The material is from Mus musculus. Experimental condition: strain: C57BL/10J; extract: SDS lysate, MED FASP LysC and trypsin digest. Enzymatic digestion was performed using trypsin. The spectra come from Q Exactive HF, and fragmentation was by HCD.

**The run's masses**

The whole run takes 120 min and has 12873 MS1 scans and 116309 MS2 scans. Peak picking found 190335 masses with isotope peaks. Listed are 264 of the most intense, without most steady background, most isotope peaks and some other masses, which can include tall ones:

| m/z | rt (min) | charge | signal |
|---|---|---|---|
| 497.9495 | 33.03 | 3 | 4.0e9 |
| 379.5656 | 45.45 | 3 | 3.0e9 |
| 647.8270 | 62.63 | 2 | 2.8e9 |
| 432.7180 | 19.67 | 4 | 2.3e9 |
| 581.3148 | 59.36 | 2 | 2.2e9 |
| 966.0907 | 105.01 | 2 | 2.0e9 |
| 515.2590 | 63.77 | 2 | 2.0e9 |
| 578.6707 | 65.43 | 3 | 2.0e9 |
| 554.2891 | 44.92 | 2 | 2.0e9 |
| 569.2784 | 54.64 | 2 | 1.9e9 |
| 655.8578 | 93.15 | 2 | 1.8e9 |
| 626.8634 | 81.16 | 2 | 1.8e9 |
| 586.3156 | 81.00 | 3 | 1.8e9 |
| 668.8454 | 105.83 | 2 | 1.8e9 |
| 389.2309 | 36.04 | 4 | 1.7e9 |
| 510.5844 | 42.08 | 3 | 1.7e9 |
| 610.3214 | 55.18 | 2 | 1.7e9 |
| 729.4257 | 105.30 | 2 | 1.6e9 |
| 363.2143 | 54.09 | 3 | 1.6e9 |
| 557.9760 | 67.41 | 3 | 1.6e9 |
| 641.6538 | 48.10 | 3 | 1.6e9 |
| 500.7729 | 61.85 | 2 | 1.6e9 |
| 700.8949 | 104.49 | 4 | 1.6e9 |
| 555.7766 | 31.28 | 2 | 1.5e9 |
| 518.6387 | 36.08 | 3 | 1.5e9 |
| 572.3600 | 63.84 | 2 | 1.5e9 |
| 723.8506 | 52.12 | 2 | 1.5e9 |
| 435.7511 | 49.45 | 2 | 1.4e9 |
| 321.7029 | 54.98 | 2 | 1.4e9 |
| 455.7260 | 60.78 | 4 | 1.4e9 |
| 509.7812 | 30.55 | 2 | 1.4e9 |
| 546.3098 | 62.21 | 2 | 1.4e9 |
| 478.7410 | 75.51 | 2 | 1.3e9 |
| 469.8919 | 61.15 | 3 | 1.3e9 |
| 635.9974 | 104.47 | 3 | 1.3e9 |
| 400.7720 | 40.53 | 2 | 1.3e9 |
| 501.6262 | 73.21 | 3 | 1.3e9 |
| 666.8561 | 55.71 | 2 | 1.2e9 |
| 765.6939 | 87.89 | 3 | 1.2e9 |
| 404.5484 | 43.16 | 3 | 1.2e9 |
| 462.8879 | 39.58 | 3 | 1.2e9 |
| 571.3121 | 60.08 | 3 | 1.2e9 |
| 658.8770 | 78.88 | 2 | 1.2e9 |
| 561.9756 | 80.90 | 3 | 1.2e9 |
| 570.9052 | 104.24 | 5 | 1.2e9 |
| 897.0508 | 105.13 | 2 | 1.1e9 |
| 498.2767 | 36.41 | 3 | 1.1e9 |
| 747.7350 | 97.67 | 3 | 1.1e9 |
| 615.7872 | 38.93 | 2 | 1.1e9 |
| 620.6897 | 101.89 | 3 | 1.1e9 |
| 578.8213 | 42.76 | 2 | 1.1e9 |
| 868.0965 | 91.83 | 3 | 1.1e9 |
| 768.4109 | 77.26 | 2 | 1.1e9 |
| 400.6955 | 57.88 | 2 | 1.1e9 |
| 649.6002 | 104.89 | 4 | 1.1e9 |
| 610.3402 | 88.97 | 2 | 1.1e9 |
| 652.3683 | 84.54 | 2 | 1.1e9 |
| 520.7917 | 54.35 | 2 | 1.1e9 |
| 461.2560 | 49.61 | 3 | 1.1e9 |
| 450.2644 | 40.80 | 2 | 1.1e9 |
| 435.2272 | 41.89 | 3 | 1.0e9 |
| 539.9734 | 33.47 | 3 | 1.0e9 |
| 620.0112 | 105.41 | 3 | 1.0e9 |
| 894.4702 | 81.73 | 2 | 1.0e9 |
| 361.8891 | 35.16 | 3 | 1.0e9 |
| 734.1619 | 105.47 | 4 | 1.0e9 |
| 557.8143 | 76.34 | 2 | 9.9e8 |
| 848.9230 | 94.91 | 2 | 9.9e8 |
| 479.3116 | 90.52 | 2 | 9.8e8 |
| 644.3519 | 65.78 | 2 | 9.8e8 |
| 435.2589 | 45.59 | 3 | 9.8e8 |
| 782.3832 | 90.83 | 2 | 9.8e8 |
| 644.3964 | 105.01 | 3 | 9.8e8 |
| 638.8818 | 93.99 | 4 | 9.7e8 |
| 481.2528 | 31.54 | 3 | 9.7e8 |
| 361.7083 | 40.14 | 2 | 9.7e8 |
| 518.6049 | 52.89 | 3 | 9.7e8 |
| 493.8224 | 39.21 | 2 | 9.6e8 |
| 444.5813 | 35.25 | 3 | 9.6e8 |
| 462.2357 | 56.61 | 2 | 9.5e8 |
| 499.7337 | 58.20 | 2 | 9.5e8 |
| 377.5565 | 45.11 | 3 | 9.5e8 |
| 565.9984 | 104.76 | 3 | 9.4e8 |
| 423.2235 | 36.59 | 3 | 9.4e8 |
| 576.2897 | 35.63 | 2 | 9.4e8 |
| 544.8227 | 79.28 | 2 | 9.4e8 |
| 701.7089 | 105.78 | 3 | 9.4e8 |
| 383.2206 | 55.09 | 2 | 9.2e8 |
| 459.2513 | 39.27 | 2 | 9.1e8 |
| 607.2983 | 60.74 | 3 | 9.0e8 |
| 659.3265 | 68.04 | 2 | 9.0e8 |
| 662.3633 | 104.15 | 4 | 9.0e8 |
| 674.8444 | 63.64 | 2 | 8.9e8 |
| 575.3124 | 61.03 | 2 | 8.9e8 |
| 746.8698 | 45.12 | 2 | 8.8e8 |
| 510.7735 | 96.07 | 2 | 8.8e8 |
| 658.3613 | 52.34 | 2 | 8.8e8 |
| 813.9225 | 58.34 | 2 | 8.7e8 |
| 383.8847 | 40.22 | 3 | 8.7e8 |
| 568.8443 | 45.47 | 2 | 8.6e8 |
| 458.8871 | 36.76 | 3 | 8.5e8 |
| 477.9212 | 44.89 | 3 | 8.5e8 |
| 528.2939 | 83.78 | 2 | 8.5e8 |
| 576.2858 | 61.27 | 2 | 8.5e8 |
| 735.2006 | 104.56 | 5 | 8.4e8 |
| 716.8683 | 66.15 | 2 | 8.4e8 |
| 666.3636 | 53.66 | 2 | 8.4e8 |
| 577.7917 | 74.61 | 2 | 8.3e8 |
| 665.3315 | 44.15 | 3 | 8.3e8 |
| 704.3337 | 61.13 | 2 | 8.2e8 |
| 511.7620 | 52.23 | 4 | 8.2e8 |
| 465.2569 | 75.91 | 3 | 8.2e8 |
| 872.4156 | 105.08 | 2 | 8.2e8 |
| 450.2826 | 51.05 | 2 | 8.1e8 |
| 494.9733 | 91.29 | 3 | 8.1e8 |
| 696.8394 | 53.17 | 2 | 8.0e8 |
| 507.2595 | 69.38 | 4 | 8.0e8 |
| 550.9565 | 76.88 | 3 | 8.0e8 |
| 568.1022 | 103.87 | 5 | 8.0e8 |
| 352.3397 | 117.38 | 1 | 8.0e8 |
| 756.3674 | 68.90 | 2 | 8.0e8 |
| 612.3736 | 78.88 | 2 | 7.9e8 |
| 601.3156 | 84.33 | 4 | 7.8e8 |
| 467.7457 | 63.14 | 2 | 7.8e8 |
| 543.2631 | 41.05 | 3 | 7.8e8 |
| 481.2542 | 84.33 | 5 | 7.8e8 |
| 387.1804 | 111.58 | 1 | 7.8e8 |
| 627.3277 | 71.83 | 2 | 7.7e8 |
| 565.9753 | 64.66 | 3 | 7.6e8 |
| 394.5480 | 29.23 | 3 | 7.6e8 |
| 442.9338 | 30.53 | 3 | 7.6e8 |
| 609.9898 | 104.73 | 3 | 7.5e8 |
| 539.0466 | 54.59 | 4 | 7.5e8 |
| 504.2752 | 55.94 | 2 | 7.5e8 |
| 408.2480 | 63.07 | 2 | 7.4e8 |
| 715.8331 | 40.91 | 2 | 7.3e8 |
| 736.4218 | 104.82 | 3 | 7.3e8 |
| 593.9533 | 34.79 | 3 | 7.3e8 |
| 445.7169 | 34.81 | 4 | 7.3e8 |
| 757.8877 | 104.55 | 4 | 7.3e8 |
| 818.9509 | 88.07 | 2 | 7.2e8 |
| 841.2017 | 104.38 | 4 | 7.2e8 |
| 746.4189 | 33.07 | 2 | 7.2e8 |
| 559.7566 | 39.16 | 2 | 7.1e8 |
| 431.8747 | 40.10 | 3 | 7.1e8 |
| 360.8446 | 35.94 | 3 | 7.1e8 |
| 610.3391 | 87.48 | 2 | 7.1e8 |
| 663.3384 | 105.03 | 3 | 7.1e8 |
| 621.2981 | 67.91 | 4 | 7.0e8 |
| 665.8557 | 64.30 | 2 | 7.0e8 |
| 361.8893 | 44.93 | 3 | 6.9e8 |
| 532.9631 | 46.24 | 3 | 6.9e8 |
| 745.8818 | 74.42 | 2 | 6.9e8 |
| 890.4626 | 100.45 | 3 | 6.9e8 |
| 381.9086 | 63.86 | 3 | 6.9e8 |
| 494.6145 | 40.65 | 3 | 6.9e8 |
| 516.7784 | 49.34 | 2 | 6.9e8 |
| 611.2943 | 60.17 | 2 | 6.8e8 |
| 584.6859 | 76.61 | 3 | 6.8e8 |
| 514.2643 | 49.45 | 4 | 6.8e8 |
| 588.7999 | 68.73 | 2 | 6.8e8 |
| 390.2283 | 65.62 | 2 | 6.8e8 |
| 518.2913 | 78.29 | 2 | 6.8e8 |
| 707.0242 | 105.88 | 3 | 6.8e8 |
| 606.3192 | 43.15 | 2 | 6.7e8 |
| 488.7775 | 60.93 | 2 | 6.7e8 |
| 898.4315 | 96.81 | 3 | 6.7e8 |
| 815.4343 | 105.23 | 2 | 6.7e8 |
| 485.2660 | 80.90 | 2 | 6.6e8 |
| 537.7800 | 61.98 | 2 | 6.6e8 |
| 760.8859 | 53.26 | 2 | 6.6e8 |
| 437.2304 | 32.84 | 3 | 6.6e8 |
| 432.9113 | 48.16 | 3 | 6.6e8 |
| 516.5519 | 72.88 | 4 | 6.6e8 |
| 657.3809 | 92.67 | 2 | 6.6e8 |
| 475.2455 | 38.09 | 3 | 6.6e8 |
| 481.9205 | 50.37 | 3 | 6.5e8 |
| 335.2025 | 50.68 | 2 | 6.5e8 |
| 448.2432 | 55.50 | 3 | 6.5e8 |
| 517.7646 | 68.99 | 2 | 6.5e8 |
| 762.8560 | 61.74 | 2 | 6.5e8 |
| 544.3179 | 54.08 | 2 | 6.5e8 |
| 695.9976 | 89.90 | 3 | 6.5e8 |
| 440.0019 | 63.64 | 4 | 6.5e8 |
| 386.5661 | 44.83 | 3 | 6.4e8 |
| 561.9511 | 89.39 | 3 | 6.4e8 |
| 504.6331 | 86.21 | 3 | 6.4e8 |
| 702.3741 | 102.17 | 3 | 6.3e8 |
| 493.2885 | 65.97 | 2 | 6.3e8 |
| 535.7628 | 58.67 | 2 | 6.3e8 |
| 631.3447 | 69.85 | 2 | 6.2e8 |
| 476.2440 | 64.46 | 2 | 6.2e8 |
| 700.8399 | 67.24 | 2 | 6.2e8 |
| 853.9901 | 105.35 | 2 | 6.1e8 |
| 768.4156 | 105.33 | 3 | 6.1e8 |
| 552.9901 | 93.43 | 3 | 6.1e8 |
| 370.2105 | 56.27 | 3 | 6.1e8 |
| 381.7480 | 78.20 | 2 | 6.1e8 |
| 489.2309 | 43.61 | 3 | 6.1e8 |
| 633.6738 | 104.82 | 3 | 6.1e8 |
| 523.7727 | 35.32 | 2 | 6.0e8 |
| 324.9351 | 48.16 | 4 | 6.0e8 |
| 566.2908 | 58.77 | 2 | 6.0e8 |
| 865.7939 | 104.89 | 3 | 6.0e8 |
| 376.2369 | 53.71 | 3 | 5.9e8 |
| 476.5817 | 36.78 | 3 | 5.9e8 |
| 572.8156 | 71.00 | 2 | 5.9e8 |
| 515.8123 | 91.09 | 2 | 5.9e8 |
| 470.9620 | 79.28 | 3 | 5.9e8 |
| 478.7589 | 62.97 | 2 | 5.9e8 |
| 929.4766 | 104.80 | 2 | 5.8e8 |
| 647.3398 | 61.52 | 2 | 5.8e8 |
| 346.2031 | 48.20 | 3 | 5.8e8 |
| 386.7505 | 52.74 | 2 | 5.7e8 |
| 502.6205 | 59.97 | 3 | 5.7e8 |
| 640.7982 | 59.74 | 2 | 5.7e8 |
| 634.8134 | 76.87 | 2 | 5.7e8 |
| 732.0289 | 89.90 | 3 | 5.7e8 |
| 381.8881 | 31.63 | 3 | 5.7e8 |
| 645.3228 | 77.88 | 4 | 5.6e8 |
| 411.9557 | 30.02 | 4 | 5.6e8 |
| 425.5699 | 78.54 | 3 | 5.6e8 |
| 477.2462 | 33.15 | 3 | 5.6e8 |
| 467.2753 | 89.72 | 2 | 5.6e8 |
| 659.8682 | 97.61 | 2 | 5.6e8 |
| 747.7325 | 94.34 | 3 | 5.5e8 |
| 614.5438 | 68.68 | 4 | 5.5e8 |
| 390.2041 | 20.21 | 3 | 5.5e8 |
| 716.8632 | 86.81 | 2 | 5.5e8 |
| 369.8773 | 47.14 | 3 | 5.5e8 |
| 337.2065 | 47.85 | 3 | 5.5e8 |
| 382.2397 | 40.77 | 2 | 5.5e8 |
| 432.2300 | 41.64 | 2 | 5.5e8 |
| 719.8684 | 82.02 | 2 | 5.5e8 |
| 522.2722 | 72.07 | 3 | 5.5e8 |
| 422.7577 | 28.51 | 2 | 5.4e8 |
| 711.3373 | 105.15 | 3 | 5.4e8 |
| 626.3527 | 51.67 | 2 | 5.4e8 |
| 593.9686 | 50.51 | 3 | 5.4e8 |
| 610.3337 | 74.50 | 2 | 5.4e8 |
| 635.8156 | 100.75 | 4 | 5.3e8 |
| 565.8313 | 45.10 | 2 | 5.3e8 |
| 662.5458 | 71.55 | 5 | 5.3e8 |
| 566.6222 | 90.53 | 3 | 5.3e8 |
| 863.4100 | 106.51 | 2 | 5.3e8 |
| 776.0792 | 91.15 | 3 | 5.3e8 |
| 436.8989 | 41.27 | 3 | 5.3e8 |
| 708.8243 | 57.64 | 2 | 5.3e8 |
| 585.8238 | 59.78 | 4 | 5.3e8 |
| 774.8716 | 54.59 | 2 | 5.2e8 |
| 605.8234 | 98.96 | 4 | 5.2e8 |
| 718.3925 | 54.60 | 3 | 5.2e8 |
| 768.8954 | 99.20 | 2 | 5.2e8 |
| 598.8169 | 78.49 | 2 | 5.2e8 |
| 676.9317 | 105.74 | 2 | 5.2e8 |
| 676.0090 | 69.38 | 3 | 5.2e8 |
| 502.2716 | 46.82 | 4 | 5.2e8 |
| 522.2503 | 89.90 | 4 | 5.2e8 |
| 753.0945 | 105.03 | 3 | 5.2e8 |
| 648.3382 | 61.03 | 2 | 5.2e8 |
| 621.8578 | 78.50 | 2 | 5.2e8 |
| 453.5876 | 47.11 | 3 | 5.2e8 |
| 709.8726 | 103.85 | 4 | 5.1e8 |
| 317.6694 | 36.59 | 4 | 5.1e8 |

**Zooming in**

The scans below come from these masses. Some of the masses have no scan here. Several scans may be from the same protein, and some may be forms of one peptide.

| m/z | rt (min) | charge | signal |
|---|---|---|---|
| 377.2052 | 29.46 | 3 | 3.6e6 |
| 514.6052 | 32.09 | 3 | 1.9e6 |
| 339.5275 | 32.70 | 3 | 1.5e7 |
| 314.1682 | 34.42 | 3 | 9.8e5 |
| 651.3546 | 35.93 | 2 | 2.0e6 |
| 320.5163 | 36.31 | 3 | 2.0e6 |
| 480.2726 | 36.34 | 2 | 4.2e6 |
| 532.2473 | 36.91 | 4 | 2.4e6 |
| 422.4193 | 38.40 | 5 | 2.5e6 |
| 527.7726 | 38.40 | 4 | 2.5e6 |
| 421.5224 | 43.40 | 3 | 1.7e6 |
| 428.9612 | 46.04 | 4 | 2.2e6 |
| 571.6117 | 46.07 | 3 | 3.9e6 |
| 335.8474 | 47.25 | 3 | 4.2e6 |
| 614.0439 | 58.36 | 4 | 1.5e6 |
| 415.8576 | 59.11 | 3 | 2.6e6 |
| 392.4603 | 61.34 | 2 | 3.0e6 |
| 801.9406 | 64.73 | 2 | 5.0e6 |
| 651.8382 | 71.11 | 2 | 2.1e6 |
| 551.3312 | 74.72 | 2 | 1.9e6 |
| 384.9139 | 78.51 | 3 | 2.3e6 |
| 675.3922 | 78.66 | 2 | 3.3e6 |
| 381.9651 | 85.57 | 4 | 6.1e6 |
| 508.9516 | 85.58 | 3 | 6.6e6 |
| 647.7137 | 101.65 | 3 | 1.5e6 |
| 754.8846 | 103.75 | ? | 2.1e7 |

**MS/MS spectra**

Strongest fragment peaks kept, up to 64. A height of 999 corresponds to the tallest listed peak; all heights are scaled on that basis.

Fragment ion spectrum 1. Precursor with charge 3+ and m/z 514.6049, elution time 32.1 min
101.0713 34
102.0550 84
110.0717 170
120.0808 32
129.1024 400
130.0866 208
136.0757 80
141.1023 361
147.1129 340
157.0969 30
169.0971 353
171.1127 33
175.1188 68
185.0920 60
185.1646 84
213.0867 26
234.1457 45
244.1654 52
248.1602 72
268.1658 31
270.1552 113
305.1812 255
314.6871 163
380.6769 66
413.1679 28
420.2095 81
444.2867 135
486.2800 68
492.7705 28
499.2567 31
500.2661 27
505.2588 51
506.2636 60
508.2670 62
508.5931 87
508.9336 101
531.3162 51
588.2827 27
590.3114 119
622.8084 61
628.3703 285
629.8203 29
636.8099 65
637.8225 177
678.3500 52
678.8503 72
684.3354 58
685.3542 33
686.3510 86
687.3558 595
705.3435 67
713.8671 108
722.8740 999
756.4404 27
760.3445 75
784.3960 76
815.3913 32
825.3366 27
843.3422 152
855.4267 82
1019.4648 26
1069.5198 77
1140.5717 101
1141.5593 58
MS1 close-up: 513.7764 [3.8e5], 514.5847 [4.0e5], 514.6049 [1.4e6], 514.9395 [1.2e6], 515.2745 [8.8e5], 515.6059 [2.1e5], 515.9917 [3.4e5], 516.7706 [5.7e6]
Peptide candidates: no reliable match

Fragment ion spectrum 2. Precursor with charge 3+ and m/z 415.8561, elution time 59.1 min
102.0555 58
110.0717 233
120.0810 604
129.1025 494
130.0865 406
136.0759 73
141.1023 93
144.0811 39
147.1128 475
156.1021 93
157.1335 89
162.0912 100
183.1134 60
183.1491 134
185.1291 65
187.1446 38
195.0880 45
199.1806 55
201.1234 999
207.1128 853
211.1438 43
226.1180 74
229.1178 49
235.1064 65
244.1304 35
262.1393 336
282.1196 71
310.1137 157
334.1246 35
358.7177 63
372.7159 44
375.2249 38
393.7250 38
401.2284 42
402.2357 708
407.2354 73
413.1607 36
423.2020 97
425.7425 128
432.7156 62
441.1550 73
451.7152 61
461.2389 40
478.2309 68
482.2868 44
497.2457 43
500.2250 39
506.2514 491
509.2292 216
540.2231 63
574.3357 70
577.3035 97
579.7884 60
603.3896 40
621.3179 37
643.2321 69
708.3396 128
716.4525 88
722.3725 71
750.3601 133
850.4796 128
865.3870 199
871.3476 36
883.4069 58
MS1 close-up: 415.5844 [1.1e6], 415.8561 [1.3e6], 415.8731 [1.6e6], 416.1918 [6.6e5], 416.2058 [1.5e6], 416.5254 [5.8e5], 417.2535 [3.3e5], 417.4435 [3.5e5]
Peptide candidates:
  DIDGHMVCLDK (0.90)
From: Phospholipid hydroperoxide glutathione peroxidase GPX4 (Gpx4, O70325)
Peaks accounted for: 110.0717 = immonium H; 129.1025 = y_1-H2O; 130.0865 = y_1-NH3; 147.1128 = y_1; 201.1234 = a_2; 229.1178 = b_2; 244.1304 = y_2-H2O; 262.1393 = y_2; 310.1137 = int(DGH); 334.1246 = int(MVC); 375.2249 = y_3; 423.2020 = y_7++; 441.1550 = int(DGHM); 451.7152 = y_8++; 478.2309 = y_4; 500.2250 = y_9-H2O++; 509.2292 = y_9++; 577.3035 = y_5; 708.3396 = y_6; 871.3476 = b_8

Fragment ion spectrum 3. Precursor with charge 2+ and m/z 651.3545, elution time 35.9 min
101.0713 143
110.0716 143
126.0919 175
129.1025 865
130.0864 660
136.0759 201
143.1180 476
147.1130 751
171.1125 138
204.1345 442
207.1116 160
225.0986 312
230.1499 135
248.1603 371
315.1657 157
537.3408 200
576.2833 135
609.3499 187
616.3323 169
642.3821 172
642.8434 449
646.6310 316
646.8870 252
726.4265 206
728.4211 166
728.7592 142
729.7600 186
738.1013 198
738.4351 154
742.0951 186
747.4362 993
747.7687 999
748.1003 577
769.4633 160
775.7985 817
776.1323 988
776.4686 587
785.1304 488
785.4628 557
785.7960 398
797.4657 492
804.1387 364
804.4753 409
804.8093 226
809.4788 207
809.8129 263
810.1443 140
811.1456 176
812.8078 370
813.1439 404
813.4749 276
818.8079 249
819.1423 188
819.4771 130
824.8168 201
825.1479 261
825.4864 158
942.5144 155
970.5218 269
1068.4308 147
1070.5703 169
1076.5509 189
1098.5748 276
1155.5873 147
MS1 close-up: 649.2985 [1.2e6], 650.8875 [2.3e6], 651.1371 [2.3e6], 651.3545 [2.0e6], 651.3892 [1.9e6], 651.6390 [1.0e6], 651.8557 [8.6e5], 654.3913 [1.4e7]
Peptide candidates:
  KPNKGGKEMQGK (0.60)
  another sequence or form (0.40)
From: Cilia- and flagella-associated protein 157 (Cfap157, Q0VFX2), if the peptide is right
Peaks accounted for: 101.0713 = immonium Q; 129.1025 = y_1-H2O; 130.0864 = y_1-NH3; 147.1130 = y_1; 204.1345 = y_2; 315.1657 = y_3-NH3; 642.8434 = parent-NH3++; 942.5144 = a_9; 970.5218 = b_9; 1076.5509 = y_10; 1098.5748 = b_10; 1155.5873 = b_11

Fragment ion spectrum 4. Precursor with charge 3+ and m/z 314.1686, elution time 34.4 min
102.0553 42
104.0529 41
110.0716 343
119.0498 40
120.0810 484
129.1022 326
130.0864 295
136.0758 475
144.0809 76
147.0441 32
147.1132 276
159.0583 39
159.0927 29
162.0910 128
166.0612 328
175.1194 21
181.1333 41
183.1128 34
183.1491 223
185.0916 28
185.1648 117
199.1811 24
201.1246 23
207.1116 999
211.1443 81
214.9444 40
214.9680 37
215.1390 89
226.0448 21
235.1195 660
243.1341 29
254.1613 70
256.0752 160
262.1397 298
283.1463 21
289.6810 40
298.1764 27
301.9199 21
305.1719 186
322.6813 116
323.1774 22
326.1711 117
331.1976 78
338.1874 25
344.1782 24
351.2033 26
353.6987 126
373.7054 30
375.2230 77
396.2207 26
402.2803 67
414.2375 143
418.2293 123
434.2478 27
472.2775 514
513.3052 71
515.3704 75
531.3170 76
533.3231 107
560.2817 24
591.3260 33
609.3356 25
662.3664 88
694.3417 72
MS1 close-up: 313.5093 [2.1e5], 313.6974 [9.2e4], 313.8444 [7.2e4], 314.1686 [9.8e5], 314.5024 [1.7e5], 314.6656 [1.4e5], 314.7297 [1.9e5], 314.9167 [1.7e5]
Peptide candidates:
  SFPHPIDK (0.99)
From: Son of sevenless homolog 1 (Sos1, Q62245)
Peaks accounted for: 110.0716 = immonium H; 120.0810 = immonium F; 129.1022 = y_1-H2O; 130.0864 = y_1-NH3; 147.1132 = y_1; 183.1491 = int(PI-CO); 207.1116 = a_2; 211.1443 = int(PI); 235.1195 = int(PH); 262.1397 = y_2; 305.1719 = y_5++; 326.1711 = int(PID); 353.6987 = y_6++; 375.2230 = y_3; 418.2293 = y_7-H2O++; 472.2775 = y_4; 560.2817 = int(PHPID); 591.3260 = y_5-H2O; 609.3356 = y_5

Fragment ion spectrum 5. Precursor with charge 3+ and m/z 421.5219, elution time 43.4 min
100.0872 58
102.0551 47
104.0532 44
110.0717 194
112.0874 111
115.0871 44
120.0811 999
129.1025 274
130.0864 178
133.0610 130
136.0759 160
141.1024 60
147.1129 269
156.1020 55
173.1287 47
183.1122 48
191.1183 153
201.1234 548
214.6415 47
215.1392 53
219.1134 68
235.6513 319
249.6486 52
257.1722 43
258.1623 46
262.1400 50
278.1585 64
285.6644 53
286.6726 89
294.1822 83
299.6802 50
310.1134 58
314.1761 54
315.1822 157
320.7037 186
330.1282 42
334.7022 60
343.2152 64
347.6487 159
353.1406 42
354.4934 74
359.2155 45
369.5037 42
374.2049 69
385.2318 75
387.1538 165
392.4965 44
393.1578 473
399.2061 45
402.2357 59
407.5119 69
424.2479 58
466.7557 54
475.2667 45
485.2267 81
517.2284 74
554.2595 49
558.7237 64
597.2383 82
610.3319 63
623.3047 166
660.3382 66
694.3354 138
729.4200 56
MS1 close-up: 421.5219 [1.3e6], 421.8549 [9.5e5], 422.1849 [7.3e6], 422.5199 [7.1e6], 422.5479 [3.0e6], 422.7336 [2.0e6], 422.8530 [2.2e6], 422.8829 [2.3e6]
Peptide candidates:
  DIDGHM(ox)VCLDK via the M+1 peak (0.35)
  DIDGH(ox)MVCLDK via the M+1 peak (0.05)
  another sequence or form (0.60)
These differ only in where the modification sits.
From: Phospholipid hydroperoxide glutathione peroxidase GPX4 (Gpx4, O70325), if the peptide is right
Fragments explained for the leading candidate: 104.0532 = immonium M; 110.0717 = immonium H; 129.1025 = y_1-H2O; 130.0864 = y_1-NH3; 147.1129 = y_1; 201.1234 = a_2; 262.1400 = y_2; 485.2267 = y_9-CH4SO++; 517.2284 = y_9++; 660.3382 = y_6-CH4SO

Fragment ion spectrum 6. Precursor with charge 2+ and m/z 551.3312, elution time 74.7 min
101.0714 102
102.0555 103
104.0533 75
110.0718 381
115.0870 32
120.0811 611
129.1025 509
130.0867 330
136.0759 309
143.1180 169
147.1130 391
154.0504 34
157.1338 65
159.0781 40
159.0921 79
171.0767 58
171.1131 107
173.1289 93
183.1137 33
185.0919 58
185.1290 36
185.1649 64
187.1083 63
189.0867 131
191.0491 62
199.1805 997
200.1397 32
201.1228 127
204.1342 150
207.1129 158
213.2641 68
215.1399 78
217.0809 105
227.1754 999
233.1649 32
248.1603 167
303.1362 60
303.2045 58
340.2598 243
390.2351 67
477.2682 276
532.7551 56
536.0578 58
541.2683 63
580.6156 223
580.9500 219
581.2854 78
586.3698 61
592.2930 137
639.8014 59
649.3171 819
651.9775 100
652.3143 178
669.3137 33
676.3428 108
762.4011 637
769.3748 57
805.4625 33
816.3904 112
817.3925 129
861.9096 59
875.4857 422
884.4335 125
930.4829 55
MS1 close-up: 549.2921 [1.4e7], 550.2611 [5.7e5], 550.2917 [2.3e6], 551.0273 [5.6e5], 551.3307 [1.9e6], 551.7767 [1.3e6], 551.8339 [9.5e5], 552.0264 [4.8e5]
Peptide candidates: no confident match

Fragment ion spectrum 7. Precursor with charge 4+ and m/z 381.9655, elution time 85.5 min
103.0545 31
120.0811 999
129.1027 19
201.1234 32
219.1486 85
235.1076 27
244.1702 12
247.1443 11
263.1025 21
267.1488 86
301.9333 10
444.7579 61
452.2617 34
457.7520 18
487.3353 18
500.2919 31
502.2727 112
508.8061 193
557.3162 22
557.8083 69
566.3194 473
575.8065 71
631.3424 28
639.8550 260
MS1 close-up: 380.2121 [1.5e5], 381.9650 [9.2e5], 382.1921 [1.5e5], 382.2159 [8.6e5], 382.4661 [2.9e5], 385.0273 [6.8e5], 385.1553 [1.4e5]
Peptide candidates:
  VFFDLMREIRAK (0.90)
From: Ras-related protein Ral-B (Ralb, Q9JIW9)
Peaks accounted for: 120.0811 = immonium F; 129.1027 = y_1-H2O; 201.1234 = y_2-NH3; 219.1486 = a_2; 235.1076 = int(FD-CO); 244.1702 = y_4++; 247.1443 = b_2; 263.1025 = int(FD); 452.2617 = y_7++; 487.3353 = y_4; 500.2919 = y_8-NH3++; 508.8061 = y_8++; 557.3162 = y_9-H2O++; 557.8083 = y_9-NH3++; 566.3194 = y_9++; 631.3424 = y_10-NH3++; 639.8550 = y_10++

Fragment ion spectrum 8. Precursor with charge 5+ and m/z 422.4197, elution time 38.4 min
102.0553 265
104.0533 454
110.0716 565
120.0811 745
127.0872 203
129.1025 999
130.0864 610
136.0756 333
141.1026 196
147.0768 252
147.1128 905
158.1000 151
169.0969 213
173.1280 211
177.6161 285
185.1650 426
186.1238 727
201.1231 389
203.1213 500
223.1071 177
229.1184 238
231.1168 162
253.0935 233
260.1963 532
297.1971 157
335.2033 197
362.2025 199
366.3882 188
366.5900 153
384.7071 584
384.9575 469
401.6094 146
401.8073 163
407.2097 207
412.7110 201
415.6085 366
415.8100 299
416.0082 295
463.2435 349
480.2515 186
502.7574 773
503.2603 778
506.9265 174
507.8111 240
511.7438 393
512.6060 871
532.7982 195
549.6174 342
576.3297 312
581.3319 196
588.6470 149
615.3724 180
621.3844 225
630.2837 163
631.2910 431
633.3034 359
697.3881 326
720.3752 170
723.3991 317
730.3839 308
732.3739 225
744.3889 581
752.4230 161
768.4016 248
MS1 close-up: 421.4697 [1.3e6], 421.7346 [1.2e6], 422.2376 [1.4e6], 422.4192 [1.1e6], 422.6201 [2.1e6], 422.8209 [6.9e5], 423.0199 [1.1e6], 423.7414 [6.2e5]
Peptide candidates:
  NVMVEPHRHEGVFICRGK (0.90)
From: rRNA 2'-O-methyltransferase fibrillarin (Fbl, P35550)
Peaks accounted for: 102.0553 = immonium E; 104.0533 = immonium M; 110.0716 = immonium H; 120.0811 = immonium F; 129.1025 = y_1-H2O; 130.0864 = y_1-NH3; 147.1128 = y_1; 186.1238 = a_2; 362.2025 = y_6++; 463.2435 = y_4; 480.2515 = y_12+++; 512.6060 = y_13+++; 576.3297 = y_5; 588.6470 = y_15+++; 723.3991 = y_6; 768.4016 = y_13++

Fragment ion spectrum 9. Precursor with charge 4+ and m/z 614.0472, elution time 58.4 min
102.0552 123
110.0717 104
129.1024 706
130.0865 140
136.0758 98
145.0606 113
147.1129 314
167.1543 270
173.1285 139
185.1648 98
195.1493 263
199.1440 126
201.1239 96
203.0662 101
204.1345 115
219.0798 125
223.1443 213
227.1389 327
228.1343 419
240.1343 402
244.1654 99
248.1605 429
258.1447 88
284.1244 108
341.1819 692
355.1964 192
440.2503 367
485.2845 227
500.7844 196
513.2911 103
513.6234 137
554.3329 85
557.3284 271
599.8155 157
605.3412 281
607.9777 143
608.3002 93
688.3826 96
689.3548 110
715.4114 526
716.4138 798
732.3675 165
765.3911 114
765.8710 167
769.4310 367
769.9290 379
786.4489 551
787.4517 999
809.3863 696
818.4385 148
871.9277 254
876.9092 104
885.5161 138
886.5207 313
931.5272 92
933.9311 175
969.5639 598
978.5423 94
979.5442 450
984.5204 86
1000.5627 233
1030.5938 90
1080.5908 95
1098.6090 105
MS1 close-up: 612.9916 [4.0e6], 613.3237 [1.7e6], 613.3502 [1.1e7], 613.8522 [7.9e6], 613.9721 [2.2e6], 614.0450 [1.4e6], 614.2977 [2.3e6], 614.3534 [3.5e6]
Peptide candidates:
  SGETVINTANYHDTSPYRWGGK (0.60)
  another sequence or form (0.40)
From: Adhesion G protein-coupled receptor L1 (Adgrl1, Q80TR1), if the peptide is right
Peaks accounted for: 102.0552 = immonium E; 110.0717 = immonium H; 129.1024 = y_1-H2O; 130.0865 = y_1-NH3; 136.0758 = immonium Y; 145.0606 = b_2; 147.1129 = y_1; 204.1345 = y_2; 876.9092 = y_15++; 933.9311 = y_16++

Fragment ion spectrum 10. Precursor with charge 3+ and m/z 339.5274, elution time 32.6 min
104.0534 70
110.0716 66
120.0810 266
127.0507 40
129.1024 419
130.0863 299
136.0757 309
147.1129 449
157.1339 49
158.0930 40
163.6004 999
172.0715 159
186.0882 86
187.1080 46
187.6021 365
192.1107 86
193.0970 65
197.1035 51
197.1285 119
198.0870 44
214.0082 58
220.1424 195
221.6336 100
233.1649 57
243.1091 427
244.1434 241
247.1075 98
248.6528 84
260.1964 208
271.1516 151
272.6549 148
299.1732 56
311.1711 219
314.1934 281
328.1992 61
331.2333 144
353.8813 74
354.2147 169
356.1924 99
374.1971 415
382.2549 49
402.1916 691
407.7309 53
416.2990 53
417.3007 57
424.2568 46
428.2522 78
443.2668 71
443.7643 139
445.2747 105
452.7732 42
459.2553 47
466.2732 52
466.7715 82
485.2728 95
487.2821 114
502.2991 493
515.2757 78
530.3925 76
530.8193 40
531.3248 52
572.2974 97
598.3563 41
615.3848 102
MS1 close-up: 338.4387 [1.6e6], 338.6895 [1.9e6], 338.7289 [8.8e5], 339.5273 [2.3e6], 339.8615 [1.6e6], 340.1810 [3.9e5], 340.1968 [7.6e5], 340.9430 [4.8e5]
Peptide candidates:
  GRGMLGNAIK (0.99)
From: Phospholipid hydroperoxide glutathione peroxidase GPX4 (Gpx4, O70325)
Peaks accounted for: 104.0534 = immonium M; 129.1024 = y_1-H2O; 130.0863 = y_1-NH3; 147.1129 = y_1; 197.1035 = b_2-NH3; 243.1091 = int(GNA); 260.1964 = y_2; 271.1516 = b_3; 299.1732 = int(NAI); 331.2333 = y_3; 356.1924 = int(LGNA); 374.1971 = a_4; 402.1916 = b_4; 428.2522 = y_4-NH3; 445.2747 = y_4; 485.2728 = y_5-NH3; 487.2821 = a_5; 502.2991 = y_5; 515.2757 = b_5; 572.2974 = b_6; 598.3563 = y_6-NH3; 615.3848 = y_6

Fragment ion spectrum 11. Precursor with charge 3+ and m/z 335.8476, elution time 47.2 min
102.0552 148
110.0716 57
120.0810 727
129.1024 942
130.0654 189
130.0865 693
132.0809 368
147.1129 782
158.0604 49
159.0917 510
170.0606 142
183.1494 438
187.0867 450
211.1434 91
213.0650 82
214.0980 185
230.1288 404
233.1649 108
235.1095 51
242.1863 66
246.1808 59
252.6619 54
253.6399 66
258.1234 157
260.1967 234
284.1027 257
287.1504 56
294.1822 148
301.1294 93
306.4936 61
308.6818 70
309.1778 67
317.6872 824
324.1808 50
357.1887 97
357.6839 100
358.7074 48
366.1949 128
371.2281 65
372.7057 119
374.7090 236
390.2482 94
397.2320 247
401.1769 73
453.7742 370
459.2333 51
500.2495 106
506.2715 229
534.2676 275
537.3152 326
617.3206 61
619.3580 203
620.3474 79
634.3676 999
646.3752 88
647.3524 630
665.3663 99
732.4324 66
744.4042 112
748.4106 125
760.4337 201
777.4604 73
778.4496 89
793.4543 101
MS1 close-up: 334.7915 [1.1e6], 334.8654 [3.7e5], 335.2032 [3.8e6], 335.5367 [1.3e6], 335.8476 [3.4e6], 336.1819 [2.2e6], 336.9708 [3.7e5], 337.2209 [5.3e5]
Peptide candidates:
  AWNPFRSK (0.99)
From: rRNA 2'-O-methyltransferase fibrillarin (Fbl, P35550)
Peaks accounted for: 120.0810 = immonium F; 129.1024 = y_1-H2O; 130.0865 = y_1-NH3; 147.1129 = y_1; 159.0917 = immonium W; 230.1288 = a_2; 258.1234 = b_2; 301.1294 = int(WN); 308.6818 = y_5-H2O++; 309.1778 = y_5-NH3++; 317.6872 = y_5++; 366.1949 = y_6-NH3++; 374.7090 = y_6++; 390.2482 = y_3; 459.2333 = y_7-NH3++; 537.3152 = y_4; 634.3676 = y_5; 748.4106 = y_6

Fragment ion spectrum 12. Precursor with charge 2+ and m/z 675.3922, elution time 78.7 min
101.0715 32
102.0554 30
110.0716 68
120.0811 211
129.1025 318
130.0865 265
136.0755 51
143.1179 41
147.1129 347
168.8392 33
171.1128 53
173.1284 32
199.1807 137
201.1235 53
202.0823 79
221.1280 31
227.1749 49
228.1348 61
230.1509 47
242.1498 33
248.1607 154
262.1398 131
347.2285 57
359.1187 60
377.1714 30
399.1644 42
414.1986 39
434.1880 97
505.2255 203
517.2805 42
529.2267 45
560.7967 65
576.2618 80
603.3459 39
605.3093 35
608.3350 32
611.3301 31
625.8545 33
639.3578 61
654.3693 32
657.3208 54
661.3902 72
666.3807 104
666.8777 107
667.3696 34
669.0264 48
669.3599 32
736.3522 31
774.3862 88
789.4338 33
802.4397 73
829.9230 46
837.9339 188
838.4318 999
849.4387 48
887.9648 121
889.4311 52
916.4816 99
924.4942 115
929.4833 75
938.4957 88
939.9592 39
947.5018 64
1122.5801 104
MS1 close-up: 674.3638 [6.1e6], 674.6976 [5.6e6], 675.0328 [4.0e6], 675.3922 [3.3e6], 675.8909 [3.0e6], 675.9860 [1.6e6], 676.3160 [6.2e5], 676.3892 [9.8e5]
Peptide candidates: not identified

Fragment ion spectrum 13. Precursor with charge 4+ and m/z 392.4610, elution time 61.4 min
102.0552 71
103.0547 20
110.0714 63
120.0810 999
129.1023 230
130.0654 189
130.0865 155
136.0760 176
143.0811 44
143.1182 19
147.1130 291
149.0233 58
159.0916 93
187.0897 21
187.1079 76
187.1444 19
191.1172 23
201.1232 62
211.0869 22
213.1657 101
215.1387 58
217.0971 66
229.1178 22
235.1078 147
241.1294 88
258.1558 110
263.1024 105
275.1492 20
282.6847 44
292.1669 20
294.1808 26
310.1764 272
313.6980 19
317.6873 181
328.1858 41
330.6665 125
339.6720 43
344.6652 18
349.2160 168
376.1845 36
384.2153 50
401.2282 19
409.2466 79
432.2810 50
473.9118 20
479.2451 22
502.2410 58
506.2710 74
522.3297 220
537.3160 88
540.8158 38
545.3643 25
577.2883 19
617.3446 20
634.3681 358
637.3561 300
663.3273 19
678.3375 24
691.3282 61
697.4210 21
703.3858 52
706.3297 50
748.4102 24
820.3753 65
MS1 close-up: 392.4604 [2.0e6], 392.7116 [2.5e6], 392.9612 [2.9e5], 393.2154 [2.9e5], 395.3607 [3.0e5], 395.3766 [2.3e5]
Compared with scan 11, this peptide measures about 561.29 Da heavier. Shared peaks include that scan's y_1, y_4, y_5, y_5++ and y_6.
Peptide candidates:
  IEYRAWNPFRSK (0.85)
  another sequence or form (0.15)
From: rRNA 2'-O-methyltransferase fibrillarin (Fbl, P35550)
Peaks accounted for: 102.0552 = immonium E; 120.0810 = immonium F; 129.1023 = y_1-H2O; 130.0865 = y_1-NH3; 136.0760 = immonium Y; 147.1130 = y_1; 159.0916 = immonium W; 215.1387 = a_2; 317.6873 = y_5++; 401.2282 = int(PFR); 537.3160 = y_4; 577.2883 = int(YRAW); 617.3446 = y_5-NH3; 634.3681 = y_5; 748.4102 = y_6

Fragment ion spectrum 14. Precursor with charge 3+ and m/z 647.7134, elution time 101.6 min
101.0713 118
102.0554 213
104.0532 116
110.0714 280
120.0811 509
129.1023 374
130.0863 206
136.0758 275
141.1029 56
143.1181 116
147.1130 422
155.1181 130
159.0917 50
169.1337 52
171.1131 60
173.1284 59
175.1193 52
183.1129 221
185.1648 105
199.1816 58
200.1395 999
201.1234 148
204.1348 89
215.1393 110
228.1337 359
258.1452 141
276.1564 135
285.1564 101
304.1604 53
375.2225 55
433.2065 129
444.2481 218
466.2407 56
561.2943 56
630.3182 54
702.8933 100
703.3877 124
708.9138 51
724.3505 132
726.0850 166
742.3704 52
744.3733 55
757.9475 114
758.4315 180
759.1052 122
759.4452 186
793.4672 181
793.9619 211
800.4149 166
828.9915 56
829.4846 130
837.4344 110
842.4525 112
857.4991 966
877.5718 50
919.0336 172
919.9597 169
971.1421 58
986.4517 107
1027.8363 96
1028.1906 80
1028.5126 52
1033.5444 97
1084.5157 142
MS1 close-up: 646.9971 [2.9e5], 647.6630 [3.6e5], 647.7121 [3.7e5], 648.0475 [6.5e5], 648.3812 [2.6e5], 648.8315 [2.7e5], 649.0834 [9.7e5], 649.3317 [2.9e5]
Peptide candidates:
  NLGAAVLRIPVLYGEVEK (0.99)
From: Methionine adenosyltransferase 2 subunit beta (Mat2b, Q99LB6)
Peaks accounted for: 102.0554 = immonium E; 129.1023 = y_1-H2O; 130.0863 = y_1-NH3; 136.0758 = immonium Y; 143.1181 = int(LG-CO); 147.1130 = y_1; 171.1131 = int(LG); 200.1395 = a_2; 228.1337 = b_2; 258.1452 = y_2-H2O; 276.1564 = y_2; 285.1564 = b_3; 375.2225 = y_3; 561.2943 = y_5; 724.3505 = y_6; 757.9475 = y_13++; 793.4672 = y_14++; 793.9619 = y_14++ M+1; 828.9915 = y_15++; 837.4344 = y_7; 857.4991 = y_16++; 1033.5444 = y_9

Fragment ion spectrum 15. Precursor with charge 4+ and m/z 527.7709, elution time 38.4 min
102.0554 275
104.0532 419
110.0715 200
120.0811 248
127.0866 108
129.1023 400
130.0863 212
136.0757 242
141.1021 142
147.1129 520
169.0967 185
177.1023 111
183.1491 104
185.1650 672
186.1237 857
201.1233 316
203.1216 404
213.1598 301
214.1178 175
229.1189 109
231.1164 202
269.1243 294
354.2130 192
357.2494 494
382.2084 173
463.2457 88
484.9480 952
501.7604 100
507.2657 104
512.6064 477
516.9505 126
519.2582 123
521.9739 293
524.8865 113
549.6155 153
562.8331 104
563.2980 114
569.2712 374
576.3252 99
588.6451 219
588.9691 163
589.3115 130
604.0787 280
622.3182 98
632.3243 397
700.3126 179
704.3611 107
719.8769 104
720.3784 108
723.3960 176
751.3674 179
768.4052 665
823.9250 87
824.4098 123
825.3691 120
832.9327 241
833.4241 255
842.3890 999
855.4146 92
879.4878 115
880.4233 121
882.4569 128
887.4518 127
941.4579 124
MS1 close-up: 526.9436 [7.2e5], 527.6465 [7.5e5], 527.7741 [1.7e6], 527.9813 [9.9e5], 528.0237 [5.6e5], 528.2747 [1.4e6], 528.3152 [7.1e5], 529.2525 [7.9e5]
The same neutral mass as scan 8, in a different charge state and at about the same time. Recurring here: scan 8's y_1, y_4, y_5, y_6, y_13++, y_13+++ and y_15+++.
Peptide candidates:
  NVMVEPHRHEGVFICRGK (0.99)
From: rRNA 2'-O-methyltransferase fibrillarin (Fbl, P35550)
Peaks accounted for: 102.0554 = immonium E; 104.0532 = immonium M; 110.0715 = immonium H; 120.0811 = immonium F; 129.1023 = y_1-H2O; 130.0863 = y_1-NH3; 147.1129 = y_1; 186.1237 = a_2; 214.1178 = b_2; 463.2457 = y_4; 512.6064 = y_13+++; 576.3252 = y_5; 588.6451 = y_15+++; 632.3243 = y_16+++; 719.8769 = y_12++; 720.3784 = y_12++ M+1; 723.3960 = y_6; 768.4052 = y_13++; 823.9250 = y_14-H2O++; 824.4098 = y_14-NH3++; 832.9327 = y_14++; 879.4878 = y_8; 882.4569 = y_15++
Probably mixed in: RPAEDMEEEQAFK, charge 3, m/z 527.24; its peaks: 569.2712 = b_5; 622.3182 = y_5; 700.3126 = b_6; 751.3674 = y_6

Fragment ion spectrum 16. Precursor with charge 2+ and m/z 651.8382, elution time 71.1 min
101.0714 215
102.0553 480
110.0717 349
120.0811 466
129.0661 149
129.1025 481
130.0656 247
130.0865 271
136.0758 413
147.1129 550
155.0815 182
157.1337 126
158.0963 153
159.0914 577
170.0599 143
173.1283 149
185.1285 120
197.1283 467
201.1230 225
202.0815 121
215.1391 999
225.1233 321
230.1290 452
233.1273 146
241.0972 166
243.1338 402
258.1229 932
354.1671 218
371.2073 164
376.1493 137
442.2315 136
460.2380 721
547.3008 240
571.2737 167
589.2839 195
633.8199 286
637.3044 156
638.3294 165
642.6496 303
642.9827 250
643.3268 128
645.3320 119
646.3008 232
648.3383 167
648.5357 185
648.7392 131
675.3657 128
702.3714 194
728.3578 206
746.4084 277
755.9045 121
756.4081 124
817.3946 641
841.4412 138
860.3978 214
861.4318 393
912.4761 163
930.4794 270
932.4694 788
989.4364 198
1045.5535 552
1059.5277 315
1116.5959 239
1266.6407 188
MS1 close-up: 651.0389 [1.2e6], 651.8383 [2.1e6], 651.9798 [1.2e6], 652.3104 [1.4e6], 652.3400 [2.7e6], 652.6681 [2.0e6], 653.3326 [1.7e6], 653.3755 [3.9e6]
Peptide candidates:
  WAIADAQSAIEK (0.99)
From: Son of sevenless homolog 1 (Sos1, Q62245) (or a close relative)
Peaks accounted for: 101.0714 = immonium Q; 102.0553 = immonium E; 129.1025 = y_1-H2O; 130.0865 = y_1-NH3; 147.1129 = y_1; 159.0914 = immonium W; 230.1290 = a_2; 258.1229 = b_2; 371.2073 = b_3; 547.3008 = y_5; 643.3268 = parent-NH3++; 675.3657 = y_6; 746.4084 = y_7; 861.4318 = y_8; 932.4694 = y_9; 1045.5535 = y_10; 1116.5959 = y_11
Probably mixed in: EIEIDIEPTDK, charge 2, m/z 651.33; its peaks: 243.1338 = b_2; 460.2380 = y_4; 589.2839 = y_5; 702.3714 = y_6; 817.3946 = y_7; 930.4794 = y_8; 1059.5277 = y_9

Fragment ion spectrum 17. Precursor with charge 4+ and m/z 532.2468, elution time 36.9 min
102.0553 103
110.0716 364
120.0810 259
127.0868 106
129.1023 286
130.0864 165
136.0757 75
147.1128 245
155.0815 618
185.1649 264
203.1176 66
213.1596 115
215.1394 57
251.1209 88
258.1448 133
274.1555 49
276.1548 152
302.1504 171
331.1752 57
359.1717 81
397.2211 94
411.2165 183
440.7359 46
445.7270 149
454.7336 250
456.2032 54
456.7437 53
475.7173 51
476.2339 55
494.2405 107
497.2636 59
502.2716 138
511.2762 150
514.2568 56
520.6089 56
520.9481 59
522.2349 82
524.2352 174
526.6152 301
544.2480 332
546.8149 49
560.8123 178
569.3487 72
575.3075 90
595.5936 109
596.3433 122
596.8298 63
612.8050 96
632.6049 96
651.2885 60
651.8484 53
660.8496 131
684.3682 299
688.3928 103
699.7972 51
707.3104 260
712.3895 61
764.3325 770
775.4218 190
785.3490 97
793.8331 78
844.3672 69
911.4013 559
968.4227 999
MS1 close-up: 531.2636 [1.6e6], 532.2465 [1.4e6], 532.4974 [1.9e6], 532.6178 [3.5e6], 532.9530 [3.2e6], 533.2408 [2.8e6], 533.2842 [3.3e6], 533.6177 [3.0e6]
Peptide candidates:
  VLEPTSTHESEHQSGAWCK (0.90)
From: Adhesion G protein-coupled receptor L1 (Adgrl1, Q80TR1)
Peaks accounted for: 102.0553 = immonium E; 110.0716 = immonium H; 129.1023 = y_1-H2O; 130.0864 = y_1-NH3; 147.1128 = y_1; 185.1649 = a_2; 213.1596 = b_2; 595.5936 = y_16+++; 651.2885 = y_6; 699.7972 = y_12++; 793.8331 = y_14++; 844.3672 = y_15++

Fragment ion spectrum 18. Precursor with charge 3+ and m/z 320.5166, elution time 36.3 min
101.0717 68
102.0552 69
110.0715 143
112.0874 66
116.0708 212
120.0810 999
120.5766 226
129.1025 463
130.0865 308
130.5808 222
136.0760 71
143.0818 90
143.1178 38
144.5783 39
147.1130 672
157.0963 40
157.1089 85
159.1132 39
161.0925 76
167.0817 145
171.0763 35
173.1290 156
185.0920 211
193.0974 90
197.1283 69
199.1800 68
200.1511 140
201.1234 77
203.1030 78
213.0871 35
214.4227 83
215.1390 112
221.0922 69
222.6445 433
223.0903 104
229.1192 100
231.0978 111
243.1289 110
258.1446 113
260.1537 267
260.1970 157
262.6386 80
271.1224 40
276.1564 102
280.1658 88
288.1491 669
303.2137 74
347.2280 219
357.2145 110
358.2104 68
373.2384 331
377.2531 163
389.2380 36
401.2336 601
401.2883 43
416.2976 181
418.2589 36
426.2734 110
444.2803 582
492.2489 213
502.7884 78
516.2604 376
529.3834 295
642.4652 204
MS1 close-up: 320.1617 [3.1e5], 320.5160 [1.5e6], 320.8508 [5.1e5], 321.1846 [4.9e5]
Peptide candidates:
  RMLDPSIK (0.99)
From: Methionine adenosyltransferase 2 subunit beta (Mat2b, Q99LB6)
Peaks accounted for: 112.0874 = immonium R-NH3; 129.1025 = y_1-H2O; 130.0865 = y_1-NH3; 144.5783 = b_2++; 147.1130 = y_1; 157.0963 = int(PS-CO); 167.0817 = int(PS-H2O); 173.1290 = int(SI-CO); 185.0920 = int(PS); 201.1234 = int(SI); 213.0871 = int(DP); 222.6445 = y_4++; 229.1192 = int(LD); 260.1537 = a_2; 260.1970 = y_2; 271.1224 = b_2-NH3; 288.1491 = b_2; 347.2280 = y_3; 373.2384 = a_3; 401.2336 = b_3; 426.2734 = y_4-H2O; 444.2803 = y_4; 516.2604 = b_4

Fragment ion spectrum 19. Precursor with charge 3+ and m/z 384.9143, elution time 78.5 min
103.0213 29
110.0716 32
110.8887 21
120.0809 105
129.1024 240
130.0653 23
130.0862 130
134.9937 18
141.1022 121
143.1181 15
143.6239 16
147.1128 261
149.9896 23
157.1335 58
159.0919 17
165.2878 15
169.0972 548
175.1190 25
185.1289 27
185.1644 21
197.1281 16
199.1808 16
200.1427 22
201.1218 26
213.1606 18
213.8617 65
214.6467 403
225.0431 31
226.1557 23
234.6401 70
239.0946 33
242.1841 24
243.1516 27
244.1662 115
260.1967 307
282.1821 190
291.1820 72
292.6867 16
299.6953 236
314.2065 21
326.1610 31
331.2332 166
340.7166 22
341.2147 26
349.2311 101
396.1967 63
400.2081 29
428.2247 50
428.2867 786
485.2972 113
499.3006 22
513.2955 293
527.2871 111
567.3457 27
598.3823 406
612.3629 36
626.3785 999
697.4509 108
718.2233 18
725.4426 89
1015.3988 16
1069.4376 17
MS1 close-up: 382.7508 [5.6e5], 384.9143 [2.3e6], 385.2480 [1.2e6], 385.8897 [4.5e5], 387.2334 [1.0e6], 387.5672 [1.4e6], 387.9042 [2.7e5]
Peptide candidates:
  WRGLLVPALK (0.99)
From: Son of sevenless homolog 1 (Sos1, Q62245)
Peaks accounted for: 129.1024 = y_1-H2O; 130.0862 = y_1-NH3; 141.1022 = int(PA-CO); 147.1128 = y_1; 157.1335 = int(AL-CO); 159.0919 = immonium W; 169.0972 = int(PA); 185.1289 = int(AL); 185.1644 = int(LV-CO); 197.1281 = int(VP); 213.1606 = int(LV); 214.6467 = y_4++; 242.1841 = y_2-H2O; 260.1967 = y_2; 282.1821 = int(PAL); 314.2065 = y_3-NH3; 326.1610 = b_2-NH3; 331.2332 = y_3; 400.2081 = b_3; 428.2867 = y_4; 485.2972 = a_4; 513.2955 = b_4; 598.3823 = a_5; 626.3785 = b_5; 697.4509 = a_6; 725.4426 = b_6

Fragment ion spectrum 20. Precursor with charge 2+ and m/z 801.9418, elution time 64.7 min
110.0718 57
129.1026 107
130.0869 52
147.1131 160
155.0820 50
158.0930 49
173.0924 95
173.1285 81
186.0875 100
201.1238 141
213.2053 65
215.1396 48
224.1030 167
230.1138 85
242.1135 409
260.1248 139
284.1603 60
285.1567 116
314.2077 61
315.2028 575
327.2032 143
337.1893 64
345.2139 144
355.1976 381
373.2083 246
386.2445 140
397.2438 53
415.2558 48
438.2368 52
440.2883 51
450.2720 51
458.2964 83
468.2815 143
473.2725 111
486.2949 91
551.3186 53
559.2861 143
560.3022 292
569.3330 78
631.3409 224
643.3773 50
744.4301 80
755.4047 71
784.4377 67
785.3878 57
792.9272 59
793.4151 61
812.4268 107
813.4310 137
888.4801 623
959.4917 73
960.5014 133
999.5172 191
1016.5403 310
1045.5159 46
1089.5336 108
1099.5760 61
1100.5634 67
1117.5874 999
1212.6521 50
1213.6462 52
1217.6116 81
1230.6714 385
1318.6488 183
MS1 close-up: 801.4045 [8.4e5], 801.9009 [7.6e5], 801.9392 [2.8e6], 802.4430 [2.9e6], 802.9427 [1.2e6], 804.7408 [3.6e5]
Peptide candidates:
  ATSLLTQSGLASSAPAK (0.99)
From: Ribosomal L1 domain-containing protein 1 (Rsl1d1, Q8BVY0)
Peaks accounted for: 129.1026 = y_1-H2O; 130.0869 = y_1-NH3; 147.1131 = y_1; 155.0820 = b_2-H2O; 173.0924 = b_2; 201.1238 = y_2-NH3; 215.1396 = int(LT); 230.1138 = int(TQ); 242.1135 = b_3-H2O; 260.1248 = b_3; 314.2077 = int(SLL); 315.2028 = y_3; 345.2139 = a_4; 355.1976 = b_4-H2O; 373.2083 = b_4; 386.2445 = y_4; 415.2558 = int(TSLL); 458.2964 = a_5; 468.2815 = b_5-H2O; 473.2725 = y_5; 486.2949 = b_5; 560.3022 = y_6; 569.3330 = b_6-H2O; 631.3409 = y_7; 744.4301 = y_8; 792.9272 = parent-H2O++; 888.4801 = y_10; 999.5172 = y_11-NH3; 1016.5403 = y_11; 1099.5760 = y_12-H2O; 1100.5634 = y_12-NH3; 1117.5874 = y_12; 1212.6521 = y_13-H2O; 1213.6462 = y_13-NH3; 1230.6714 = y_13

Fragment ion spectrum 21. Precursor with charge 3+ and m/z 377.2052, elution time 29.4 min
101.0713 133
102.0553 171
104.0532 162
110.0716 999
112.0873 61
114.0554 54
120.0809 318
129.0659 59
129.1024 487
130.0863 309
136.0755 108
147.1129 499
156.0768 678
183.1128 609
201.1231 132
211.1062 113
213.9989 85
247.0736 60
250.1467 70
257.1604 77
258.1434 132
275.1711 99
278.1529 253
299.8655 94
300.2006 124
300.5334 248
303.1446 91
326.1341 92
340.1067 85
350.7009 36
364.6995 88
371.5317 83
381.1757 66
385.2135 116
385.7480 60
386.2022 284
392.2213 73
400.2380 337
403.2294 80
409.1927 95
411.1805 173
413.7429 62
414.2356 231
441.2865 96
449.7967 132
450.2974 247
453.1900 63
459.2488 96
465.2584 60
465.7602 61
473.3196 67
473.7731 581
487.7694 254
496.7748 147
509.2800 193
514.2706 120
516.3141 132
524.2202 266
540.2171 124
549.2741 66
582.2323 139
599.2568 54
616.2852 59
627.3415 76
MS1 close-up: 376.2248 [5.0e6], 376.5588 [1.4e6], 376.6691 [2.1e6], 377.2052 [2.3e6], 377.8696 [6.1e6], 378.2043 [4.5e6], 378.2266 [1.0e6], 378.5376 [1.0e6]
Peptide candidates:
  RWRQTVFH (0.99)
From: Methionine adenosyltransferase 2 subunit beta (Mat2b, Q99LB6)
Peaks accounted for: 101.0713 = immonium Q; 110.0716 = immonium H; 112.0873 = immonium R-NH3; 120.0809 = immonium F; 156.0768 = y_1; 250.1467 = b_3++; 303.1446 = y_2; 364.6995 = b_5++; 371.5317 = parent-NH3+++; 385.2135 = y_6-H2O++; 414.2356 = b_6++; 487.7694 = b_7++; 627.3415 = b_4

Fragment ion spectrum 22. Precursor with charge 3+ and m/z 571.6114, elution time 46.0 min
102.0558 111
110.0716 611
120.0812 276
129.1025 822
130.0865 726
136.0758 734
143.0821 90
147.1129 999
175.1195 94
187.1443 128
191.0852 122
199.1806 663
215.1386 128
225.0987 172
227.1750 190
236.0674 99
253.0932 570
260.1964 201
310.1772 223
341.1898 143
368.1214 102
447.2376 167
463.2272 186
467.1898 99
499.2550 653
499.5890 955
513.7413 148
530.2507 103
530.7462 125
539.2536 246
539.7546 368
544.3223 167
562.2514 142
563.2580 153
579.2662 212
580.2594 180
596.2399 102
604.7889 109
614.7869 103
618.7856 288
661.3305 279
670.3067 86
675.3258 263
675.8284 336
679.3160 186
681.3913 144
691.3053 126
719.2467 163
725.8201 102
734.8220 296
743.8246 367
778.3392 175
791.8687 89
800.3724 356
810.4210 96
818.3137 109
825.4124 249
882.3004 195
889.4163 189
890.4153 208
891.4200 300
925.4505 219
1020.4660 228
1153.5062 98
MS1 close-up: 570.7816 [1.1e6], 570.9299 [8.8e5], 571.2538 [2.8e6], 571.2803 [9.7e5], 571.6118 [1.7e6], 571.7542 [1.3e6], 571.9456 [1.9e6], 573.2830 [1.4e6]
Peptide candidates:
  ILEEAHELSEDHYK (0.99)
From: Son of sevenless homolog 1 (Sos1, Q62245)
Peaks accounted for: 102.0558 = immonium E; 110.0716 = immonium H; 129.1025 = y_1-H2O; 130.0865 = y_1-NH3; 136.0758 = immonium Y; 147.1129 = y_1; 199.1806 = a_2; 225.0987 = int(DH-CO); 227.1750 = b_2; 253.0932 = int(DH); 310.1772 = y_2; 447.2376 = y_3; 467.1898 = int(EEAH); 579.2662 = y_9++; 614.7869 = y_10++; 670.3067 = y_11-H2O++; 679.3160 = y_11++; 691.3053 = y_5; 734.8220 = y_12-H2O++; 743.8246 = y_12++; 778.3392 = y_6; 791.8687 = y_13-NH3++; 800.3724 = y_13++; 891.4200 = y_7; 1020.4660 = y_8

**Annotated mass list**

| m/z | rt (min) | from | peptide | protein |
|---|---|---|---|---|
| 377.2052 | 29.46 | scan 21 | RWRQTVFH | Mat2b |
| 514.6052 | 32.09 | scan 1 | unassigned | - |
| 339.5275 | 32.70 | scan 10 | GRGMLGNAIK | Gpx4 |
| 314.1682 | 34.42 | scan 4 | SFPHPIDK | Sos1 |
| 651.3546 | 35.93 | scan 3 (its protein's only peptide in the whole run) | KPNKGGKEMQGK (uncertain) | Cfap157, if the peptide is right (rests on one peptide) |
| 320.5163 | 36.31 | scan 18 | RMLDPSIK | Mat2b |
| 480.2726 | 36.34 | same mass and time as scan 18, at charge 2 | RMLDPSIK | Mat2b |
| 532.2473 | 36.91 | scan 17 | VLEPTSTHESEHQSGAWCK | Adgrl1 |
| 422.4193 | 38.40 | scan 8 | NVMVEPHRHEGVFICRGK | Fbl |
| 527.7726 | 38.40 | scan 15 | NVMVEPHRHEGVFICRGK | Fbl |
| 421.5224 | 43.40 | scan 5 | DIDGHM(ox)VCLDK via the M+1 peak (only a guess) | Gpx4, if the peptide is right |
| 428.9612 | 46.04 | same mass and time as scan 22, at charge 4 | ILEEAHELSEDHYK | Sos1 |
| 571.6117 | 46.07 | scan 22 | ILEEAHELSEDHYK | Sos1 |
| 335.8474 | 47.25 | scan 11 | AWNPFRSK | Fbl |
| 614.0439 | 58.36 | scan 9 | SGETVINTANYHDTSPYRWGGK (uncertain) | Adgrl1, if the peptide is right |
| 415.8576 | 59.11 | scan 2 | DIDGHMVCLDK | Gpx4 |
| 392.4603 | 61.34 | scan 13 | IEYRAWNPFRSK | Fbl |
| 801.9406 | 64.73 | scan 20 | ATSLLTQSGLASSAPAK | Rsl1d1 |
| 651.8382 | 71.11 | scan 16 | WAIADAQSAIEK | Sos1 (or a close relative) |
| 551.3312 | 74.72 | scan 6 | unassigned | - |
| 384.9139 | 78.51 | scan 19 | WRGLLVPALK | Sos1 |
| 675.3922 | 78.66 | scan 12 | unassigned | - |
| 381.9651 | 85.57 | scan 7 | VFFDLMREIRAK | Ralb |
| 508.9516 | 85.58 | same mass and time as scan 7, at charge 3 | VFFDLMREIRAK | Ralb |
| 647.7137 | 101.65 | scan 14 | NLGAAVLRIPVLYGEVEK | Mat2b |
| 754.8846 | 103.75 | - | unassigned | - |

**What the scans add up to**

- Scans 2 and 10: 2 peptides of Phospholipid hydroperoxide glutathione peroxidase GPX4 (Gpx4, O70325). These scans cover residues 48-58 and 153-162 of its 197 residues. Scan 5 may belong here too.
- Scans 4, 16, 19 and 22: 4 peptides of Son of sevenless homolog 1 (Sos1, Q62245). These scans cover residues 19-28, 77-96 and 900-913 of its 1319 residues. 1 of the peptides could also come from a close relative.
- Scans 8, 11, 13 and 15: 3 peptides of rRNA 2'-O-methyltransferase fibrillarin (Fbl, P35550). These scans cover residues 91-108 and 138-149 of its 327 residues.
- Scans 14, 18 and 21: 3 peptides of Methionine adenosyltransferase 2 subunit beta (Mat2b, Q99LB6). These scans cover residues 174-191, 238-245 and 327-334 of its 334 residues.